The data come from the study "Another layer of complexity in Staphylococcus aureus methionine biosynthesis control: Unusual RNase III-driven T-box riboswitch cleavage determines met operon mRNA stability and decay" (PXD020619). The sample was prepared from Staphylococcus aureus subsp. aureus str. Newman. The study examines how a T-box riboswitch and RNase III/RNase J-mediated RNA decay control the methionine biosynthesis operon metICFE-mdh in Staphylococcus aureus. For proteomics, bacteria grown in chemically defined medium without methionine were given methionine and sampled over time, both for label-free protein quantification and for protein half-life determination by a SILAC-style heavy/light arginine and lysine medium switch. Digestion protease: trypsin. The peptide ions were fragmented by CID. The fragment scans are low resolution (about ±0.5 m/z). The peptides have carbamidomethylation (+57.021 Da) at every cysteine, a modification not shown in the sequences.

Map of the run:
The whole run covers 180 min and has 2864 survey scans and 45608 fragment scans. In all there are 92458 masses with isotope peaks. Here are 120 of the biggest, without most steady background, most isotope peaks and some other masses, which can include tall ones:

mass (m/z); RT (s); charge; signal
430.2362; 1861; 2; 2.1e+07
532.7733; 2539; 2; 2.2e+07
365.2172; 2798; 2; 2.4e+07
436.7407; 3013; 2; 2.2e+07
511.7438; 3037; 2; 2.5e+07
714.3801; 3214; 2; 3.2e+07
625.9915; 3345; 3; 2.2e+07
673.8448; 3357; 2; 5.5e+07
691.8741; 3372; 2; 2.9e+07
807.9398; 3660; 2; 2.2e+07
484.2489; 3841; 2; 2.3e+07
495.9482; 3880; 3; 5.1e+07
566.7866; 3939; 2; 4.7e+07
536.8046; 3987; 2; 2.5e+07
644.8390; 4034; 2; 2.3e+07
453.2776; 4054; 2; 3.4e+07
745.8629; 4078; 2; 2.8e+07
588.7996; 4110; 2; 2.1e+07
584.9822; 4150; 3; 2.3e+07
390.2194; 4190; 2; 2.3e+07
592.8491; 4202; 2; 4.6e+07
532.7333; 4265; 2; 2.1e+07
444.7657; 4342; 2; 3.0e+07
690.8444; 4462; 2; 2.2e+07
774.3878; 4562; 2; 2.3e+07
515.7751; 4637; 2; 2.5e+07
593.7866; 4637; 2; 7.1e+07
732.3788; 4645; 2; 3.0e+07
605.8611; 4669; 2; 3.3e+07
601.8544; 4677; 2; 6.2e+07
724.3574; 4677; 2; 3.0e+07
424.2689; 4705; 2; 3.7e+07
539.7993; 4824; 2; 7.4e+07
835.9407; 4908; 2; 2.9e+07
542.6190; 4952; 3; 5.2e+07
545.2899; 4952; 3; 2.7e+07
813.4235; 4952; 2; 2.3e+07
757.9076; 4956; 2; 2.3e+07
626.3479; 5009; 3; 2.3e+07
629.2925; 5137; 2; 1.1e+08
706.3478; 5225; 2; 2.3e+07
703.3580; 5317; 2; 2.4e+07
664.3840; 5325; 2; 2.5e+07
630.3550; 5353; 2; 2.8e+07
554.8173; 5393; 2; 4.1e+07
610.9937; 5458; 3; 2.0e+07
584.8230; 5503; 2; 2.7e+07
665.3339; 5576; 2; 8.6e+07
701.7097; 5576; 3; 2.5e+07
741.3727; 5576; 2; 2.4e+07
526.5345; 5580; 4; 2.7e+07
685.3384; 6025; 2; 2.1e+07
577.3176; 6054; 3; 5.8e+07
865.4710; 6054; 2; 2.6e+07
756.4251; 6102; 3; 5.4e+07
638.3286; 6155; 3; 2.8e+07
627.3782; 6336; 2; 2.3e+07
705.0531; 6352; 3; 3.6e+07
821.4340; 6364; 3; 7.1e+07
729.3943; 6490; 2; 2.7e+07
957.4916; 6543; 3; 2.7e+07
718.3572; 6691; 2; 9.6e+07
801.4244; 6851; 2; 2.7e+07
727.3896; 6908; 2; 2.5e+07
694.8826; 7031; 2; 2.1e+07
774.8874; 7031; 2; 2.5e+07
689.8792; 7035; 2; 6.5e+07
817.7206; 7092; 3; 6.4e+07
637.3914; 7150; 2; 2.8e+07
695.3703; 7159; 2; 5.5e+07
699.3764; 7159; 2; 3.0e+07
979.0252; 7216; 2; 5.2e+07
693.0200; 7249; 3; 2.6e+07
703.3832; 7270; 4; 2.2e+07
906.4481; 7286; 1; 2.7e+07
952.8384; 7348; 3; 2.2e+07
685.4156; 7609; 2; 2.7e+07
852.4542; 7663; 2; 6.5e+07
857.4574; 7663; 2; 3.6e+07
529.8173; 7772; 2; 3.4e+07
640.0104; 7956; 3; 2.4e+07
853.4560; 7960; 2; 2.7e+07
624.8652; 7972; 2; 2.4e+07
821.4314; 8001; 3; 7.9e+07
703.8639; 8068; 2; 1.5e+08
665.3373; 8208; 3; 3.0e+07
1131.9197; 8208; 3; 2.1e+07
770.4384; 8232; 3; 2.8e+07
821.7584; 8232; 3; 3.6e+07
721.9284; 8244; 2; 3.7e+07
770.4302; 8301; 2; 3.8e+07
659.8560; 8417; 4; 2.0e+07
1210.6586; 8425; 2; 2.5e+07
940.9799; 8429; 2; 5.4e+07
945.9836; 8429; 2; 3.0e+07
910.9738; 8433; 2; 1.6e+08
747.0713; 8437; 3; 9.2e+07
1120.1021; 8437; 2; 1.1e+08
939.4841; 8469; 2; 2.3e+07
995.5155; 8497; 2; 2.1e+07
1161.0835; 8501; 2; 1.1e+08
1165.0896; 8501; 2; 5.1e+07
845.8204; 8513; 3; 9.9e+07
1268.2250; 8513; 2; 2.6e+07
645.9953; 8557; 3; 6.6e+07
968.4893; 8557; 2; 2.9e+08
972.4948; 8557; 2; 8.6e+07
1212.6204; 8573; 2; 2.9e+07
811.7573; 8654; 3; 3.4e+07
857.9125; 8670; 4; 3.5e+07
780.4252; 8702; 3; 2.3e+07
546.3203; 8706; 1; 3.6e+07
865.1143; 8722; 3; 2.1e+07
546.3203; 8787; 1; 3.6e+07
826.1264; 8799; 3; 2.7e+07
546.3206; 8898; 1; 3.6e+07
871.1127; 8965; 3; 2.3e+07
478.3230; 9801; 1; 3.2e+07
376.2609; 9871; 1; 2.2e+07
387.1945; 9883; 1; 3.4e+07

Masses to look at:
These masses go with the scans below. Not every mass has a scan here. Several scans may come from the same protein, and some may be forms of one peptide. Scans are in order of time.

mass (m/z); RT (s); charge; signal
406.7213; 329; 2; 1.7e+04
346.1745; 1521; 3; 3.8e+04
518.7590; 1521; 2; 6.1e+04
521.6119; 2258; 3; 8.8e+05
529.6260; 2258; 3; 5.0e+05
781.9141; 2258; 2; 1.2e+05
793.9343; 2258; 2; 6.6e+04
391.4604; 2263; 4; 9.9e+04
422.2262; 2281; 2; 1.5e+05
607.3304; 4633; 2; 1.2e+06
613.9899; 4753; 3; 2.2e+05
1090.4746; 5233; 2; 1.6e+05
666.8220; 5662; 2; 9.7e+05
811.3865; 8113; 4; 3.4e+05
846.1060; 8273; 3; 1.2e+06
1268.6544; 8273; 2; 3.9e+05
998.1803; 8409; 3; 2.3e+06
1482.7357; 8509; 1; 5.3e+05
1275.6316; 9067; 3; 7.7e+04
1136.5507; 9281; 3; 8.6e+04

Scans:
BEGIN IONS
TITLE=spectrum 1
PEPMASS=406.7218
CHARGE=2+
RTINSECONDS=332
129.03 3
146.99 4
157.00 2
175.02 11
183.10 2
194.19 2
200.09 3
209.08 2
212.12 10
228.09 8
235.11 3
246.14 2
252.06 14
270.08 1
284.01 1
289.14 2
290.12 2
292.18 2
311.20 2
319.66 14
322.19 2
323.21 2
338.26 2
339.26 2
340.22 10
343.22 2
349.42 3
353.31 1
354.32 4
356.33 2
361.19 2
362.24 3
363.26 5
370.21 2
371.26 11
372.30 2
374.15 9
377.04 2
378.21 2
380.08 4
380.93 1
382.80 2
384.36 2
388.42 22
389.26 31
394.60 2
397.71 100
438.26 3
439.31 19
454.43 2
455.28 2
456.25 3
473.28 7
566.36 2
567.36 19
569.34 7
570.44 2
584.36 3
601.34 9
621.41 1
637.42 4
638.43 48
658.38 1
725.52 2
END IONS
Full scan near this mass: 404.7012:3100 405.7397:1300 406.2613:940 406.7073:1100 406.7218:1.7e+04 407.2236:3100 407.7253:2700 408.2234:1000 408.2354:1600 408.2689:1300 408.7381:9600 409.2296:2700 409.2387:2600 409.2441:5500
Assigned peaks:
175.02: b2
212.12: y2
228.09: b3-18
319.66: y6^2+
322.19: y3-18
340.22: y3
363.26: y7^2+
374.15: b4
397.71: parent-18^2+
439.31: y4
455.28: b5-18
456.25: b5-17
473.28: b5
567.36: y5
584.36: b6-17
601.34: b6
638.43: y6
Candidates:
1. SSAQVQGK[Label:13C(6)15N(2)] - 99%
From: Elongation factor G (fusA, P68790)

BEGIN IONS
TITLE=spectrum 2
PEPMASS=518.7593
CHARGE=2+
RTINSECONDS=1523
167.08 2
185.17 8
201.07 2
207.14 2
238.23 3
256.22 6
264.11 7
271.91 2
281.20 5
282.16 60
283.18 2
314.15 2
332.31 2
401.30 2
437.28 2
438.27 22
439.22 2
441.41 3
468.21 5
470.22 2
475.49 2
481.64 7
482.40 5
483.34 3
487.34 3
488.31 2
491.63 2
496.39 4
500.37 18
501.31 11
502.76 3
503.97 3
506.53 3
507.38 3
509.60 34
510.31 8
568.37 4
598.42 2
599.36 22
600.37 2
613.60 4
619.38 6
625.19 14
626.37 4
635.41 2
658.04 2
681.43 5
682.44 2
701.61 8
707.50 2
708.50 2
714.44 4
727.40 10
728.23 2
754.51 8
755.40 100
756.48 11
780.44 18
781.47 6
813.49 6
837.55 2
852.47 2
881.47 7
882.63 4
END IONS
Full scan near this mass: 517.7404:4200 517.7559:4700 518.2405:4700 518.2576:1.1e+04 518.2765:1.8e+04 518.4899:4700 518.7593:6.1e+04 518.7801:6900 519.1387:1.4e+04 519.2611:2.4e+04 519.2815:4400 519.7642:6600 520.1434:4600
Assigned peaks:
185.17: y1
282.16: y2
438.27: b4
439.22: b4 isotope
509.60: parent-18^2+
599.36: y5
600.37: y5 isotope
626.37: b6
714.44: y6
727.40: a7
755.40: b7
756.48: b7 isotope
813.49: y7
852.47: b8
Candidates:
1. GR[Label:13C(6)15N(4)]VDGMEPR[Label:13C(6)15N(4)] - 99%
From: Elongation factor G (fusA, P68790)

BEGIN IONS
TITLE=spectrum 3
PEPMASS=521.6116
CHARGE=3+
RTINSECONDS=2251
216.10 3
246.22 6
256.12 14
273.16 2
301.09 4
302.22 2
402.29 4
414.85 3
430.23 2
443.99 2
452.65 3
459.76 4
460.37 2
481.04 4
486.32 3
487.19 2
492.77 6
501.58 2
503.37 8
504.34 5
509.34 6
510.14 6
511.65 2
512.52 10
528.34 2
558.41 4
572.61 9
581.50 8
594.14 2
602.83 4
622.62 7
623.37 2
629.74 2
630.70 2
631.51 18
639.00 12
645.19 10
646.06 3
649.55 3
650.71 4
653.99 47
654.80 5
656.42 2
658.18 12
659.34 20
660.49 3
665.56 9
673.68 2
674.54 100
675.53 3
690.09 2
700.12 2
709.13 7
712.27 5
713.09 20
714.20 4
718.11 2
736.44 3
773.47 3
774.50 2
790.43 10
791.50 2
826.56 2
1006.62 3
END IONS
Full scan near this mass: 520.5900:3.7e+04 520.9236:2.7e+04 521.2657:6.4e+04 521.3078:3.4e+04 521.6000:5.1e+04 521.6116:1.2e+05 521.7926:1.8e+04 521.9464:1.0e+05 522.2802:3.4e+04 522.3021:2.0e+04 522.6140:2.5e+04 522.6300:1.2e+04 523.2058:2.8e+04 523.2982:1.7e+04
Assigned peaks:
216.10: b2
246.22: y2
430.23: y4
452.65: b8^2+
459.76: y8^2+
503.37: b9^2+
572.61: y10-18^2+ or y10-17^2+
581.50: y10^2+
602.83: b11^2+
639.00: y11^2+
645.19: b6
646.06: b6 isotope
659.34: y6 or b12^2+
665.56: y12-18^2+
674.54: y12^2+
790.43: y7
791.50: y7 isotope
Candidates:
1. SKADQDKMTQALVK - 99%
From: Elongation factor G (fusA, P68790)

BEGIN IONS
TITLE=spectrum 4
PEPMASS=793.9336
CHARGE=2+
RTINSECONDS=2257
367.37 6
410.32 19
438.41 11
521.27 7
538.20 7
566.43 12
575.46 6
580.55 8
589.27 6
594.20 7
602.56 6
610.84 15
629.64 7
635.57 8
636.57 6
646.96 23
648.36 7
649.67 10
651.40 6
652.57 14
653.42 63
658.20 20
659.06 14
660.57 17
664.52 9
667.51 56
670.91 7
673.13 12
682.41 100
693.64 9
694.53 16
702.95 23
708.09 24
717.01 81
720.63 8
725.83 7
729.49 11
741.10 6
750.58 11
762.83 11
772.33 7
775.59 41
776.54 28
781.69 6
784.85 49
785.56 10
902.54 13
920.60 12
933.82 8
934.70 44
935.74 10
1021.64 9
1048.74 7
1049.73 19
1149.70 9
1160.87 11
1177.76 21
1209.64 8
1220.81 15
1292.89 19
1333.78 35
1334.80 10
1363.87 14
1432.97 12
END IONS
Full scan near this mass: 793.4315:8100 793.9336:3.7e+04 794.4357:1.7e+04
Assigned peaks:
367.37: y3
410.32: b4
438.41: y4
521.27: b5-17
566.43: y5
575.46: b10^2+
580.55: y10-18^2+
646.96: y11^2+
653.42: b6
667.51: y6
682.41: y12^2+
717.01: b13^2+
750.58: y13^2+
781.69: y7-17
784.85: parent-18^2+
902.54: b8-18
920.60: b8
934.70: y8
935.74: y8 isotope
1021.64: b9
1049.73: y9
1149.70: b10
1177.76: y10
1220.81: b11
1292.89: y11
1333.78: b12
1334.80: b12 isotope
1363.87: y12
1432.97: b13
Candidates:
1. SK[Label:13C(6)15N(2)]ADQDK[Label:13C(6)15N(2)]MTQALVK[Label:13C(6)15N(2)] - 99%
From: Elongation factor G (fusA, P68790)

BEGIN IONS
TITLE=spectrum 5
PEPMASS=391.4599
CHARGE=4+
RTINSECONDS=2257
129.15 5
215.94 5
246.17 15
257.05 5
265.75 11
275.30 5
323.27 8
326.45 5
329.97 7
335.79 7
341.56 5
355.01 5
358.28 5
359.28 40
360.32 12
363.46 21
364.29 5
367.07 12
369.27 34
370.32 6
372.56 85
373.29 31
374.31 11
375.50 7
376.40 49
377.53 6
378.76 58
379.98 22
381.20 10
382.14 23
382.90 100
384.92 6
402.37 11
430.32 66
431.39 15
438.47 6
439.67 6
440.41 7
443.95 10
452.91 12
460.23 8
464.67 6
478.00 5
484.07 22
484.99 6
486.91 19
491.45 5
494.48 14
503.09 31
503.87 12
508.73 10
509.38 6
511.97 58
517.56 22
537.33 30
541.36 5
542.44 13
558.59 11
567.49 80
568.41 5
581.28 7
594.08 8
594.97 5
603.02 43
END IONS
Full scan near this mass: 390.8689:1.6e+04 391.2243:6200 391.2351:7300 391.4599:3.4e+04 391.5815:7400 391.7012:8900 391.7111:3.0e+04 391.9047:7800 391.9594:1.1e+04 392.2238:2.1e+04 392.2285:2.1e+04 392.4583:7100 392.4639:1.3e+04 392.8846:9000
Same neutral mass as scan 3, in a different charge state and at about the same time. The peaks in common include scan 3's b8^2+, b9^2+, b11^2+, y2, y4 and y10^2+.
Assigned peaks:
246.17: y2
265.75: b5^2+
359.28: y3
360.32: y3 isotope
402.37: b4 or b11^3+
430.32: y4
431.39: y4 isotope
452.91: b8^2+
494.48: b9-18^2+
503.09: b9^2+
517.56: y9^2+
567.49: b10^2+
581.28: y10^2+
603.02: b11^2+
Candidates:
1. SKADQDKMTQALVK - 99%
From: Elongation factor G (fusA, P68790)

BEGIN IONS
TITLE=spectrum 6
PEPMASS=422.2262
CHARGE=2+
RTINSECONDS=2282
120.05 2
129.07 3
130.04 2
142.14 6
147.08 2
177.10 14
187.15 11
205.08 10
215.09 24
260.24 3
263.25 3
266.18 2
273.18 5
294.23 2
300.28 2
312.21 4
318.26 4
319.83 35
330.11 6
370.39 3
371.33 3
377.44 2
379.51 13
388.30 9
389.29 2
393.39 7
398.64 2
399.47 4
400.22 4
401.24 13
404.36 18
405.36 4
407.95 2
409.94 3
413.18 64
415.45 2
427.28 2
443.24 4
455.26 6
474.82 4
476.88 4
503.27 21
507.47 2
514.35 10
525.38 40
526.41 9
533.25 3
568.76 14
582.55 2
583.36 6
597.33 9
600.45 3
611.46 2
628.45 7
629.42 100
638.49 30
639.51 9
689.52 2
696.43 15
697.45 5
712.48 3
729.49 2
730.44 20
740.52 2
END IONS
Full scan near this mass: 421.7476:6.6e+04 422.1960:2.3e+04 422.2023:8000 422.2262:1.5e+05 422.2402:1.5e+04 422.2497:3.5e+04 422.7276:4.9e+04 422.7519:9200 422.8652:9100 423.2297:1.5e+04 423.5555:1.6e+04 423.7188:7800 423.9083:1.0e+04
Assigned peaks:
187.15: a2
215.09: b2
300.28: y2
312.21: b3-18
401.24: y3
413.18: parent-18^2+
443.24: b4
514.35: y4
629.42: y5
712.48: y6-18
730.44: y6
Candidates:
1. ITDLTDR[Label:13C(6)15N(4)] - 99%
From: Beta-ketoacyl-[acyl-carrier-protein] synthase III (fabH, A6QFJ3)

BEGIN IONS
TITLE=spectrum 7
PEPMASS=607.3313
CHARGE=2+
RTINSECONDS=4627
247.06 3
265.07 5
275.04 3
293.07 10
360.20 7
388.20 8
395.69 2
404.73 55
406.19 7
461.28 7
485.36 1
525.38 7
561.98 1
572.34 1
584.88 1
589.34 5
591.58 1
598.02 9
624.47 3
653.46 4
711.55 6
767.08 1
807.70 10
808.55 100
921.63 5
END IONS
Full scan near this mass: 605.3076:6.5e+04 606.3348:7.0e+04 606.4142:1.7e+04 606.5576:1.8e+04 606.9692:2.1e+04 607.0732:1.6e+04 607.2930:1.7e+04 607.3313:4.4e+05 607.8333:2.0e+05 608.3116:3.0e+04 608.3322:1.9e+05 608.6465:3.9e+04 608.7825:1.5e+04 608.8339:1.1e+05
Assigned peaks:
265.07: a2
275.04: b2-18
293.07: b2
388.20: b3-18
404.73: y8^2+
406.19: b3
461.28: y9^2+
485.36: b4-18
525.38: y5
572.34: b5-18
598.02: parent-18^2+
624.47: y6
711.55: y7
808.55: y8
921.63: y9
Candidates:
1. EYIPSVEAGLK[Label:13C(6)15N(2)] - 99%
From: Elongation factor G (fusA, P68790)

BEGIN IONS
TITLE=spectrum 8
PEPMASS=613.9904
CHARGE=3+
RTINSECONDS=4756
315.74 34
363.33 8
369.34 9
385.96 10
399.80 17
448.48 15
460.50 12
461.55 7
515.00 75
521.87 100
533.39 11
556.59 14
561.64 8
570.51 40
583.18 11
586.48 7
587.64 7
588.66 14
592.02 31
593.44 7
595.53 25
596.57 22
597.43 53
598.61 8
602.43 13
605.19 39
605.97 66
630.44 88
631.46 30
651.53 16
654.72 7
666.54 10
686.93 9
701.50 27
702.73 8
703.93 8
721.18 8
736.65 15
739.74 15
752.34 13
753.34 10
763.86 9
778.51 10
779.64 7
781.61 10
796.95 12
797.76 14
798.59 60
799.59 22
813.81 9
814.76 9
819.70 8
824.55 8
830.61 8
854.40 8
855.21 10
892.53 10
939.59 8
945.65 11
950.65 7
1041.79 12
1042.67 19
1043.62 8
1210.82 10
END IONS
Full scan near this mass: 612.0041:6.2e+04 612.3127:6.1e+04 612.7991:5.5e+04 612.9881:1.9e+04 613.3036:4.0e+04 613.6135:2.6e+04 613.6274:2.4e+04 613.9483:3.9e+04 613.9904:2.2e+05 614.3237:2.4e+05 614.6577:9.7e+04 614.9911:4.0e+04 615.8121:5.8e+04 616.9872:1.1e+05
Assigned peaks:
315.74: y6^2+
363.33: y3
369.34: b3
399.80: b7^2+
448.48: b8^2+ or b4-18
521.87: y10^2+
533.39: y5
561.64: b10-18^2+
570.51: b10^2+
586.48: y11-18^2+
595.53: y11^2+
605.97: b11^2+
630.44: y6
631.46: y6 isotope
651.53: b6
654.72: b12^2+
701.50: y7
736.65: y14^2+
739.74: b14^2+
781.61: b7-17
798.59: b7
799.59: b7 isotope
814.76: y15^2+
824.55: b16-18^2+
830.61: y8
855.21: y16-18^2+
945.65: y9
1042.67: y10
1043.62: y10 isotope
1210.82: b11
Candidates:
1. LVRPANFPDEAPGIGMR - 99%
From: Uncharacterized protein (NWMN_1197, A0A0H3K7U2)

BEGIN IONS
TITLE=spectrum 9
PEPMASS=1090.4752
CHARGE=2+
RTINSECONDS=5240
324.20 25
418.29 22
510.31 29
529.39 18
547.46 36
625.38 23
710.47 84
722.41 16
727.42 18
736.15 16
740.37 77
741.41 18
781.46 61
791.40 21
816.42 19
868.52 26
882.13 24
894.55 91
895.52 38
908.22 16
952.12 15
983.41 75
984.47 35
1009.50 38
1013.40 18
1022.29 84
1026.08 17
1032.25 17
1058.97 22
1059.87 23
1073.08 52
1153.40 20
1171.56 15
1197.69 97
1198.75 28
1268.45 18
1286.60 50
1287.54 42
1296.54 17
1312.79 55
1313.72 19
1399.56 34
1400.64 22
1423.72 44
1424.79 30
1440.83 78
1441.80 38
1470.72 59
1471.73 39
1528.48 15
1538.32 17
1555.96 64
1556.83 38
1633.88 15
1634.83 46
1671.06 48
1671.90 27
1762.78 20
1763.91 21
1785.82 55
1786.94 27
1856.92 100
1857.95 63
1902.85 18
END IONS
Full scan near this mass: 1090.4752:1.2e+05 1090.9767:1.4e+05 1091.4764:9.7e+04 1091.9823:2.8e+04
Assigned peaks:
324.20: b2
418.29: y4
510.31: b4
529.39: y5-18
547.46: y5
625.38: b5
710.47: y6
722.41: b6-18
736.15: b13^2+
740.37: b6
741.41: b6 isotope
781.46: y7
868.52: b7
882.13: b15^2+
894.55: y8
895.52: y8 isotope
983.41: b8
984.47: b8 isotope
1009.50: y9
1022.29: y18^2+
1171.56: b10
1197.69: y11
1198.75: y11 isotope
1268.45: b11-18
1286.60: b11
1287.54: b11 isotope
1312.79: y12
1313.72: y12 isotope
1399.56: b12
1400.64: b12 isotope
1440.83: y13
1441.80: y13 isotope
1470.72: b13
1471.73: b13 isotope
1555.96: y14
1556.83: y14 isotope
1633.88: b14
1762.78: b15
1763.91: b15 isotope
1785.82: y16
1786.94: y16 isotope
1856.92: y17
1857.95: y17 isotope
1902.85: b17-18
Candidates:
1. HWADDDQDTSDLAYEASLK - 99%
From: Beta-ketoacyl-[acyl-carrier-protein] synthase III (fabH, A6QFJ3)

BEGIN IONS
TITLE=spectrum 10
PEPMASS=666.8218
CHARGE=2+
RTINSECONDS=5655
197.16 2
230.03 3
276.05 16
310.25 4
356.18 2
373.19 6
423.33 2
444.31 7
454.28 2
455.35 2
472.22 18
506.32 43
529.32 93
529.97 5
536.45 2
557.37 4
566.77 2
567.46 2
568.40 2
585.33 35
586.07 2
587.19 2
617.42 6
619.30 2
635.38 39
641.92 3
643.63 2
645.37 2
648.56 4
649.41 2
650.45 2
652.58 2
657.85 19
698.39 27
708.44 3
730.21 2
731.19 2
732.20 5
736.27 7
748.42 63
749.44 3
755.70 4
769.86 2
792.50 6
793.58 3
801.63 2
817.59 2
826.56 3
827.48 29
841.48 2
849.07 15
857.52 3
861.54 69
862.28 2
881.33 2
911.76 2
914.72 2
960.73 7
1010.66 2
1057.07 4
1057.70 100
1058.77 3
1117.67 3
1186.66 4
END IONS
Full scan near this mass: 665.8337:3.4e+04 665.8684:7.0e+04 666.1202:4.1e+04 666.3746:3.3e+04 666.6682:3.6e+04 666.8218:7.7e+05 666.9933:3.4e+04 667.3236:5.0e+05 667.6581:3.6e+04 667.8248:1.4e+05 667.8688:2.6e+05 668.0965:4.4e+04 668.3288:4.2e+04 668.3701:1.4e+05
Assigned peaks:
276.05: b2
373.19: b3
444.31: a4
454.28: b4-18
472.22: b4
506.32: y4
529.32: y9^2+
557.37: a5
567.46: b5-18
585.33: b5
617.42: y5-18
635.38: y5
657.85: parent-18^2+
698.39: b6
748.42: y6
749.44: y6 isotope
827.48: b7
861.54: y7
960.73: y8
1057.70: y9
1058.77: y9 isotope
1186.66: b10
Candidates:
1. CDPVILEPMMK - 99%
From: Elongation factor G (fusA, P68790)

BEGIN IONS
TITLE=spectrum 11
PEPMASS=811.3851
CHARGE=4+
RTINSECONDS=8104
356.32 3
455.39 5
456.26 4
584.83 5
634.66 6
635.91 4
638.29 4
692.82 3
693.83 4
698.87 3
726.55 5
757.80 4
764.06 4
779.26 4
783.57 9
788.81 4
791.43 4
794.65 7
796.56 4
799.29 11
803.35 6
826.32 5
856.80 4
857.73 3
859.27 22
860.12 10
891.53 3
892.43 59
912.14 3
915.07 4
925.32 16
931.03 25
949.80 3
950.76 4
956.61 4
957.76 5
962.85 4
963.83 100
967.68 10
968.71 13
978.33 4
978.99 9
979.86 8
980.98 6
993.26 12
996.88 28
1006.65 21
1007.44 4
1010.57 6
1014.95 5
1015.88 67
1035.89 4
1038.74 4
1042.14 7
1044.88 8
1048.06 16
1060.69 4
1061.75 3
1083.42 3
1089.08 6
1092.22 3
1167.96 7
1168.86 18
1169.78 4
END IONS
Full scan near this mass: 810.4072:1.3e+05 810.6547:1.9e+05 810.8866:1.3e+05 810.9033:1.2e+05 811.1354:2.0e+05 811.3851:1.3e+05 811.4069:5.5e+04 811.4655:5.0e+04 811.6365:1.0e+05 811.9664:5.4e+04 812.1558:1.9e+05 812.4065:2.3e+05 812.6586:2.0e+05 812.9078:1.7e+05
Assigned peaks: -
Candidates: unassigned

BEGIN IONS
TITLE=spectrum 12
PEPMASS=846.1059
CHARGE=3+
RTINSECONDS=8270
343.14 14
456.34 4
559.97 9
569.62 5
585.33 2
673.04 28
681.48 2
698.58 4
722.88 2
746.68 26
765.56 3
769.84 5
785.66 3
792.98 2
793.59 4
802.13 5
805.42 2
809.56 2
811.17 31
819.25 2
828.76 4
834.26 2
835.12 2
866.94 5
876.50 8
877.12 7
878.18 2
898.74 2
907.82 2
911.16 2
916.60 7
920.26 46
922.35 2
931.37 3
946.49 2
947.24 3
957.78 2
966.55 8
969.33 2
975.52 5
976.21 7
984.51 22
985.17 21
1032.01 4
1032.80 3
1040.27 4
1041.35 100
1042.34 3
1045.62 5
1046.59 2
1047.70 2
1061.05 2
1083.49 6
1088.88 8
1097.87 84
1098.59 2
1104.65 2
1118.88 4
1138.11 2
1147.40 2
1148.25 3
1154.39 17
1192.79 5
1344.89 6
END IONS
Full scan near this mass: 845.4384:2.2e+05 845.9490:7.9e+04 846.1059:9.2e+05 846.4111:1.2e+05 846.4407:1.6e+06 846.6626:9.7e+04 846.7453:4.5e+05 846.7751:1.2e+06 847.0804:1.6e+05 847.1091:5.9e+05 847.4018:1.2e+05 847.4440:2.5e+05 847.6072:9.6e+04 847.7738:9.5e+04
Assigned peaks:
343.14: b3
456.34: b4
559.97: y10^2+
673.04: y12^2+
681.48: b6-17
698.58: b6
746.68: y13^2+
785.66: b7
809.56: y7
811.17: y14^2+
876.50: y15^2+
916.60: b8
920.26: y16^2+
984.51: y17^2+
1041.35: y18^2+
1045.62: b9
1046.59: b9 isotope
1088.88: y19-18^2+
1097.87: y19^2+
1118.88: y10
1147.40: b20^2+
1154.39: y20^2+
1192.79: b10
1344.89: y12
Candidates:
1. NDIILESMEFPEPVIHLSVEPK - 99%
From: Elongation factor G (fusA, P68790)

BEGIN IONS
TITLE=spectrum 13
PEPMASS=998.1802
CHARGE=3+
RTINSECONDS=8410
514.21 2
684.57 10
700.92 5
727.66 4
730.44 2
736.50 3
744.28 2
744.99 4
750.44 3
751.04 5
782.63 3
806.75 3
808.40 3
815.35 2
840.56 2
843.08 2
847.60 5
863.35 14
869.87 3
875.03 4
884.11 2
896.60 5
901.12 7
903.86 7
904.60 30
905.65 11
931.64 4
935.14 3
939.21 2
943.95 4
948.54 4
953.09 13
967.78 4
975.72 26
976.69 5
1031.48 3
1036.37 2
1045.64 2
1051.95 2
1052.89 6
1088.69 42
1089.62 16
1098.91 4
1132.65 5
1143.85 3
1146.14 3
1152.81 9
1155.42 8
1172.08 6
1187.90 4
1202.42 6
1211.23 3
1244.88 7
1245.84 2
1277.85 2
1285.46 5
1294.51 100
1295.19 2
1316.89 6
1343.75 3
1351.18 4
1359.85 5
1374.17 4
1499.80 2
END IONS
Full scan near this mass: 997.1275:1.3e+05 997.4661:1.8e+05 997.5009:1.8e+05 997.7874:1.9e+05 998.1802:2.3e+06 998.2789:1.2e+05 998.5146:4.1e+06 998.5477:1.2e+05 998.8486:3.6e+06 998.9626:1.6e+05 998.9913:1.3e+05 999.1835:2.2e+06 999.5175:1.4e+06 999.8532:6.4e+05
Assigned peaks:
684.57: y6
744.99: y14^2+
847.60: y7
863.35: y25^3+
875.03: b16^2+
904.60: y8
905.65: y8 isotope
953.09: b18^2+
967.78: y18^2+
975.72: y9
976.69: y9 isotope
1088.69: y10
1089.62: y10 isotope
1152.81: y22^2+
1202.42: y23^2+
1244.88: y12
1294.51: y25^2+
1316.89: b25^2+
1359.85: y13
Candidates:
1. EYIPSVEAGLKDAMEN[Deamidated]GVLAGYPLIDVK - 90%
From: Elongation factor G (fusA, P68790)

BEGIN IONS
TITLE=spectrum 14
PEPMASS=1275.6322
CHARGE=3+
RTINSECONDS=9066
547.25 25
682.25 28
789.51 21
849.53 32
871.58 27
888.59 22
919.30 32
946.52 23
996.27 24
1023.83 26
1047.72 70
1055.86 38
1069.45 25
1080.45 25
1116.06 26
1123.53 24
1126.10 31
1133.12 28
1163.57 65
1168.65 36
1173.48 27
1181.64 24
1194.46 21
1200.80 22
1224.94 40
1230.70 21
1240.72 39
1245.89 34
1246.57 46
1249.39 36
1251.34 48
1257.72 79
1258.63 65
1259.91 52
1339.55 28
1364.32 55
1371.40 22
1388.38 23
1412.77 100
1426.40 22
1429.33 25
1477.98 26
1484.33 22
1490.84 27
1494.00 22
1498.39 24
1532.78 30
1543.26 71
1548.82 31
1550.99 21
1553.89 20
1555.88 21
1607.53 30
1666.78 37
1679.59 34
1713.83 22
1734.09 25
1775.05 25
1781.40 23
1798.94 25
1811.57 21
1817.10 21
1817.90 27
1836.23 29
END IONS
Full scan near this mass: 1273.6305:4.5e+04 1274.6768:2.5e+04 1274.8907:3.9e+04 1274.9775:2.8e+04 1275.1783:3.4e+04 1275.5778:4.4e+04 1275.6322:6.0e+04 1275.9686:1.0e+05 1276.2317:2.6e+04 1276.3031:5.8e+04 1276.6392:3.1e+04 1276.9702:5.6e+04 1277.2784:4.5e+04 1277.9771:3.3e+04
Assigned peaks:
871.58: y7
919.30: b18^2+
996.27: b20-18^2+
1055.86: b21^2+
1080.45: y20^2+
1168.65: y10
1194.46: b12
1246.57: b25-18^2+
1412.77: y12
1477.98: b29^2+
1543.26: y28^2+
1553.89: b15
1607.53: y29^2+
1666.78: b16
1798.94: y16-18
1817.10: y16
1817.90: y16 isotope
Candidates:
1. AIADAGIQPEDIDMIIVATATGDMPFPTVANMLQER[Label:13C(6)15N(4)] - 90%
From: Beta-ketoacyl-[acyl-carrier-protein] synthase III (fabH, A6QFJ3)

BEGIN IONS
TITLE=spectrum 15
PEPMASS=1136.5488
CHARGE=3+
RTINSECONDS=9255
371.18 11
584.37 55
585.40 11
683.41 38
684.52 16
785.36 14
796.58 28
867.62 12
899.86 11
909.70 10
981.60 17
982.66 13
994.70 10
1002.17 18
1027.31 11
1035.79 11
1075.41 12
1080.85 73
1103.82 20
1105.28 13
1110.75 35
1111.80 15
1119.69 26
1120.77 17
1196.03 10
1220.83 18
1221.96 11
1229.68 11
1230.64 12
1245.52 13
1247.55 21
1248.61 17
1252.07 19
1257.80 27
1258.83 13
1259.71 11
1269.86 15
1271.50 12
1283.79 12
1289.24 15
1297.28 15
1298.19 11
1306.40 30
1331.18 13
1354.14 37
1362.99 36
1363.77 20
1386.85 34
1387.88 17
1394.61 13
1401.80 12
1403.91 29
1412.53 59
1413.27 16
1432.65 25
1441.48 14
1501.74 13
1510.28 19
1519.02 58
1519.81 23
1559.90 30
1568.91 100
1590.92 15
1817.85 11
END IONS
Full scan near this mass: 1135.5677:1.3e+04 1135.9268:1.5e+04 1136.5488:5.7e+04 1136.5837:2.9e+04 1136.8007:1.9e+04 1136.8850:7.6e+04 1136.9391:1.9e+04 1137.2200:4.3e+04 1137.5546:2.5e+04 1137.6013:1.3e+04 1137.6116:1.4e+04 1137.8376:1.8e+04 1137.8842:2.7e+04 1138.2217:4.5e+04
Assigned peaks:
371.18: y3
584.37: y6
585.40: y6 isotope
683.41: y7
684.52: y7 isotope
796.58: y8
867.62: y9
909.70: b17^2+
981.60: y10
982.66: y10 isotope
1080.85: y21^2+
1110.75: y11
1111.80: y11 isotope
1229.68: b11-18
1230.64: b11-17
1247.55: b11
1248.61: b11 isotope
1257.80: y12
1258.83: y12 isotope
1269.86: y24^2+
1271.50: b23^2+
1306.40: b24^2+
1354.14: b25-18^2+
1362.99: b25^2+
1386.85: y13
1387.88: y13 isotope
1394.61: y26^2+
1403.91: b26-18^2+
1412.53: b26^2+
1441.48: b27^2+
1501.74: y28^2+
1510.28: b29-18^2+
1519.02: b29^2+
1559.90: b30-18^2+
1568.91: b30^2+
1590.92: y15
1817.85: b17
Candidates:
1. GQYGDVHIEFTPN[Deamidated]ETGAGFEFENAIVGGVVPR - 80%
2. GQYGDVHIEFTPNETGAGFEFEN[Deamidated]AIVGGVVPR - 5%
From: Elongation factor G (fusA, P68790)

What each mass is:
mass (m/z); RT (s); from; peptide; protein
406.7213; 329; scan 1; SSAQVQGK[Label:13C(6)15N(2)]; fusA
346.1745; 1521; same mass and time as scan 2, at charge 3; GR[Label:13C(6)15N(4)]VDGMEPR[Label:13C(6)15N(4)]; fusA
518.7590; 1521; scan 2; GR[Label:13C(6)15N(4)]VDGMEPR[Label:13C(6)15N(4)]; fusA
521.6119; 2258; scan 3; SKADQDKMTQALVK; fusA
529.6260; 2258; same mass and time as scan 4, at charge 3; SK[Label:13C(6)15N(2)]ADQDK[Label:13C(6)15N(2)]MTQALVK[Label:13C(6)15N(2)]; fusA
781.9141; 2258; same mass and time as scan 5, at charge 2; SKADQDKMTQALVK; fusA
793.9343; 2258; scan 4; SK[Label:13C(6)15N(2)]ADQDK[Label:13C(6)15N(2)]MTQALVK[Label:13C(6)15N(2)]; fusA
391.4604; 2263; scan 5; SKADQDKMTQALVK; fusA
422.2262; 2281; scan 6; ITDLTDR[Label:13C(6)15N(4)]; fabH
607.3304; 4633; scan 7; EYIPSVEAGLK[Label:13C(6)15N(2)]; fusA
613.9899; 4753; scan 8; LVRPANFPDEAPGIGMR; Uncharacterized protein (A0A0H3K7U2)
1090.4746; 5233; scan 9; HWADDDQDTSDLAYEASLK; fabH
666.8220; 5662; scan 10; CDPVILEPMMK; fusA
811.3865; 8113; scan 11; not assigned; -
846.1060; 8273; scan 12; NDIILESMEFPEPVIHLSVEPK; fusA
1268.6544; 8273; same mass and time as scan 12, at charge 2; NDIILESMEFPEPVIHLSVEPK; fusA
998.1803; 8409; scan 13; EYIPSVEAGLKDAMEN[Deamidated]GVLAGYPLIDVK; fusA
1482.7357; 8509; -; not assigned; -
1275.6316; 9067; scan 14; AIADAGIQPEDIDMIIVATATGDMPFPTVANMLQER[Label:13C(6)15N(4)]; fabH
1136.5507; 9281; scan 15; GQYGDVHIEFTPN[Deamidated]ETGAGFEFENAIVGGVVPR (site uncertain); fusA

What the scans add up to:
- Scans 1, 2, 3, 4, 5, 7, 10, 12, 13 and 15: 8 peptides of Elongation factor G (fusA, P68790). These scans cover residues 394-429, 488-495, 504-563, 596-606 and 628-636 of its 693 residues.
- Scans 6, 9 and 14: 3 peptides of Beta-ketoacyl-[acyl-carrier-protein] synthase III (fabH, A6QFJ3). These scans cover residues 43-97 and 145-151 of its 313 residues.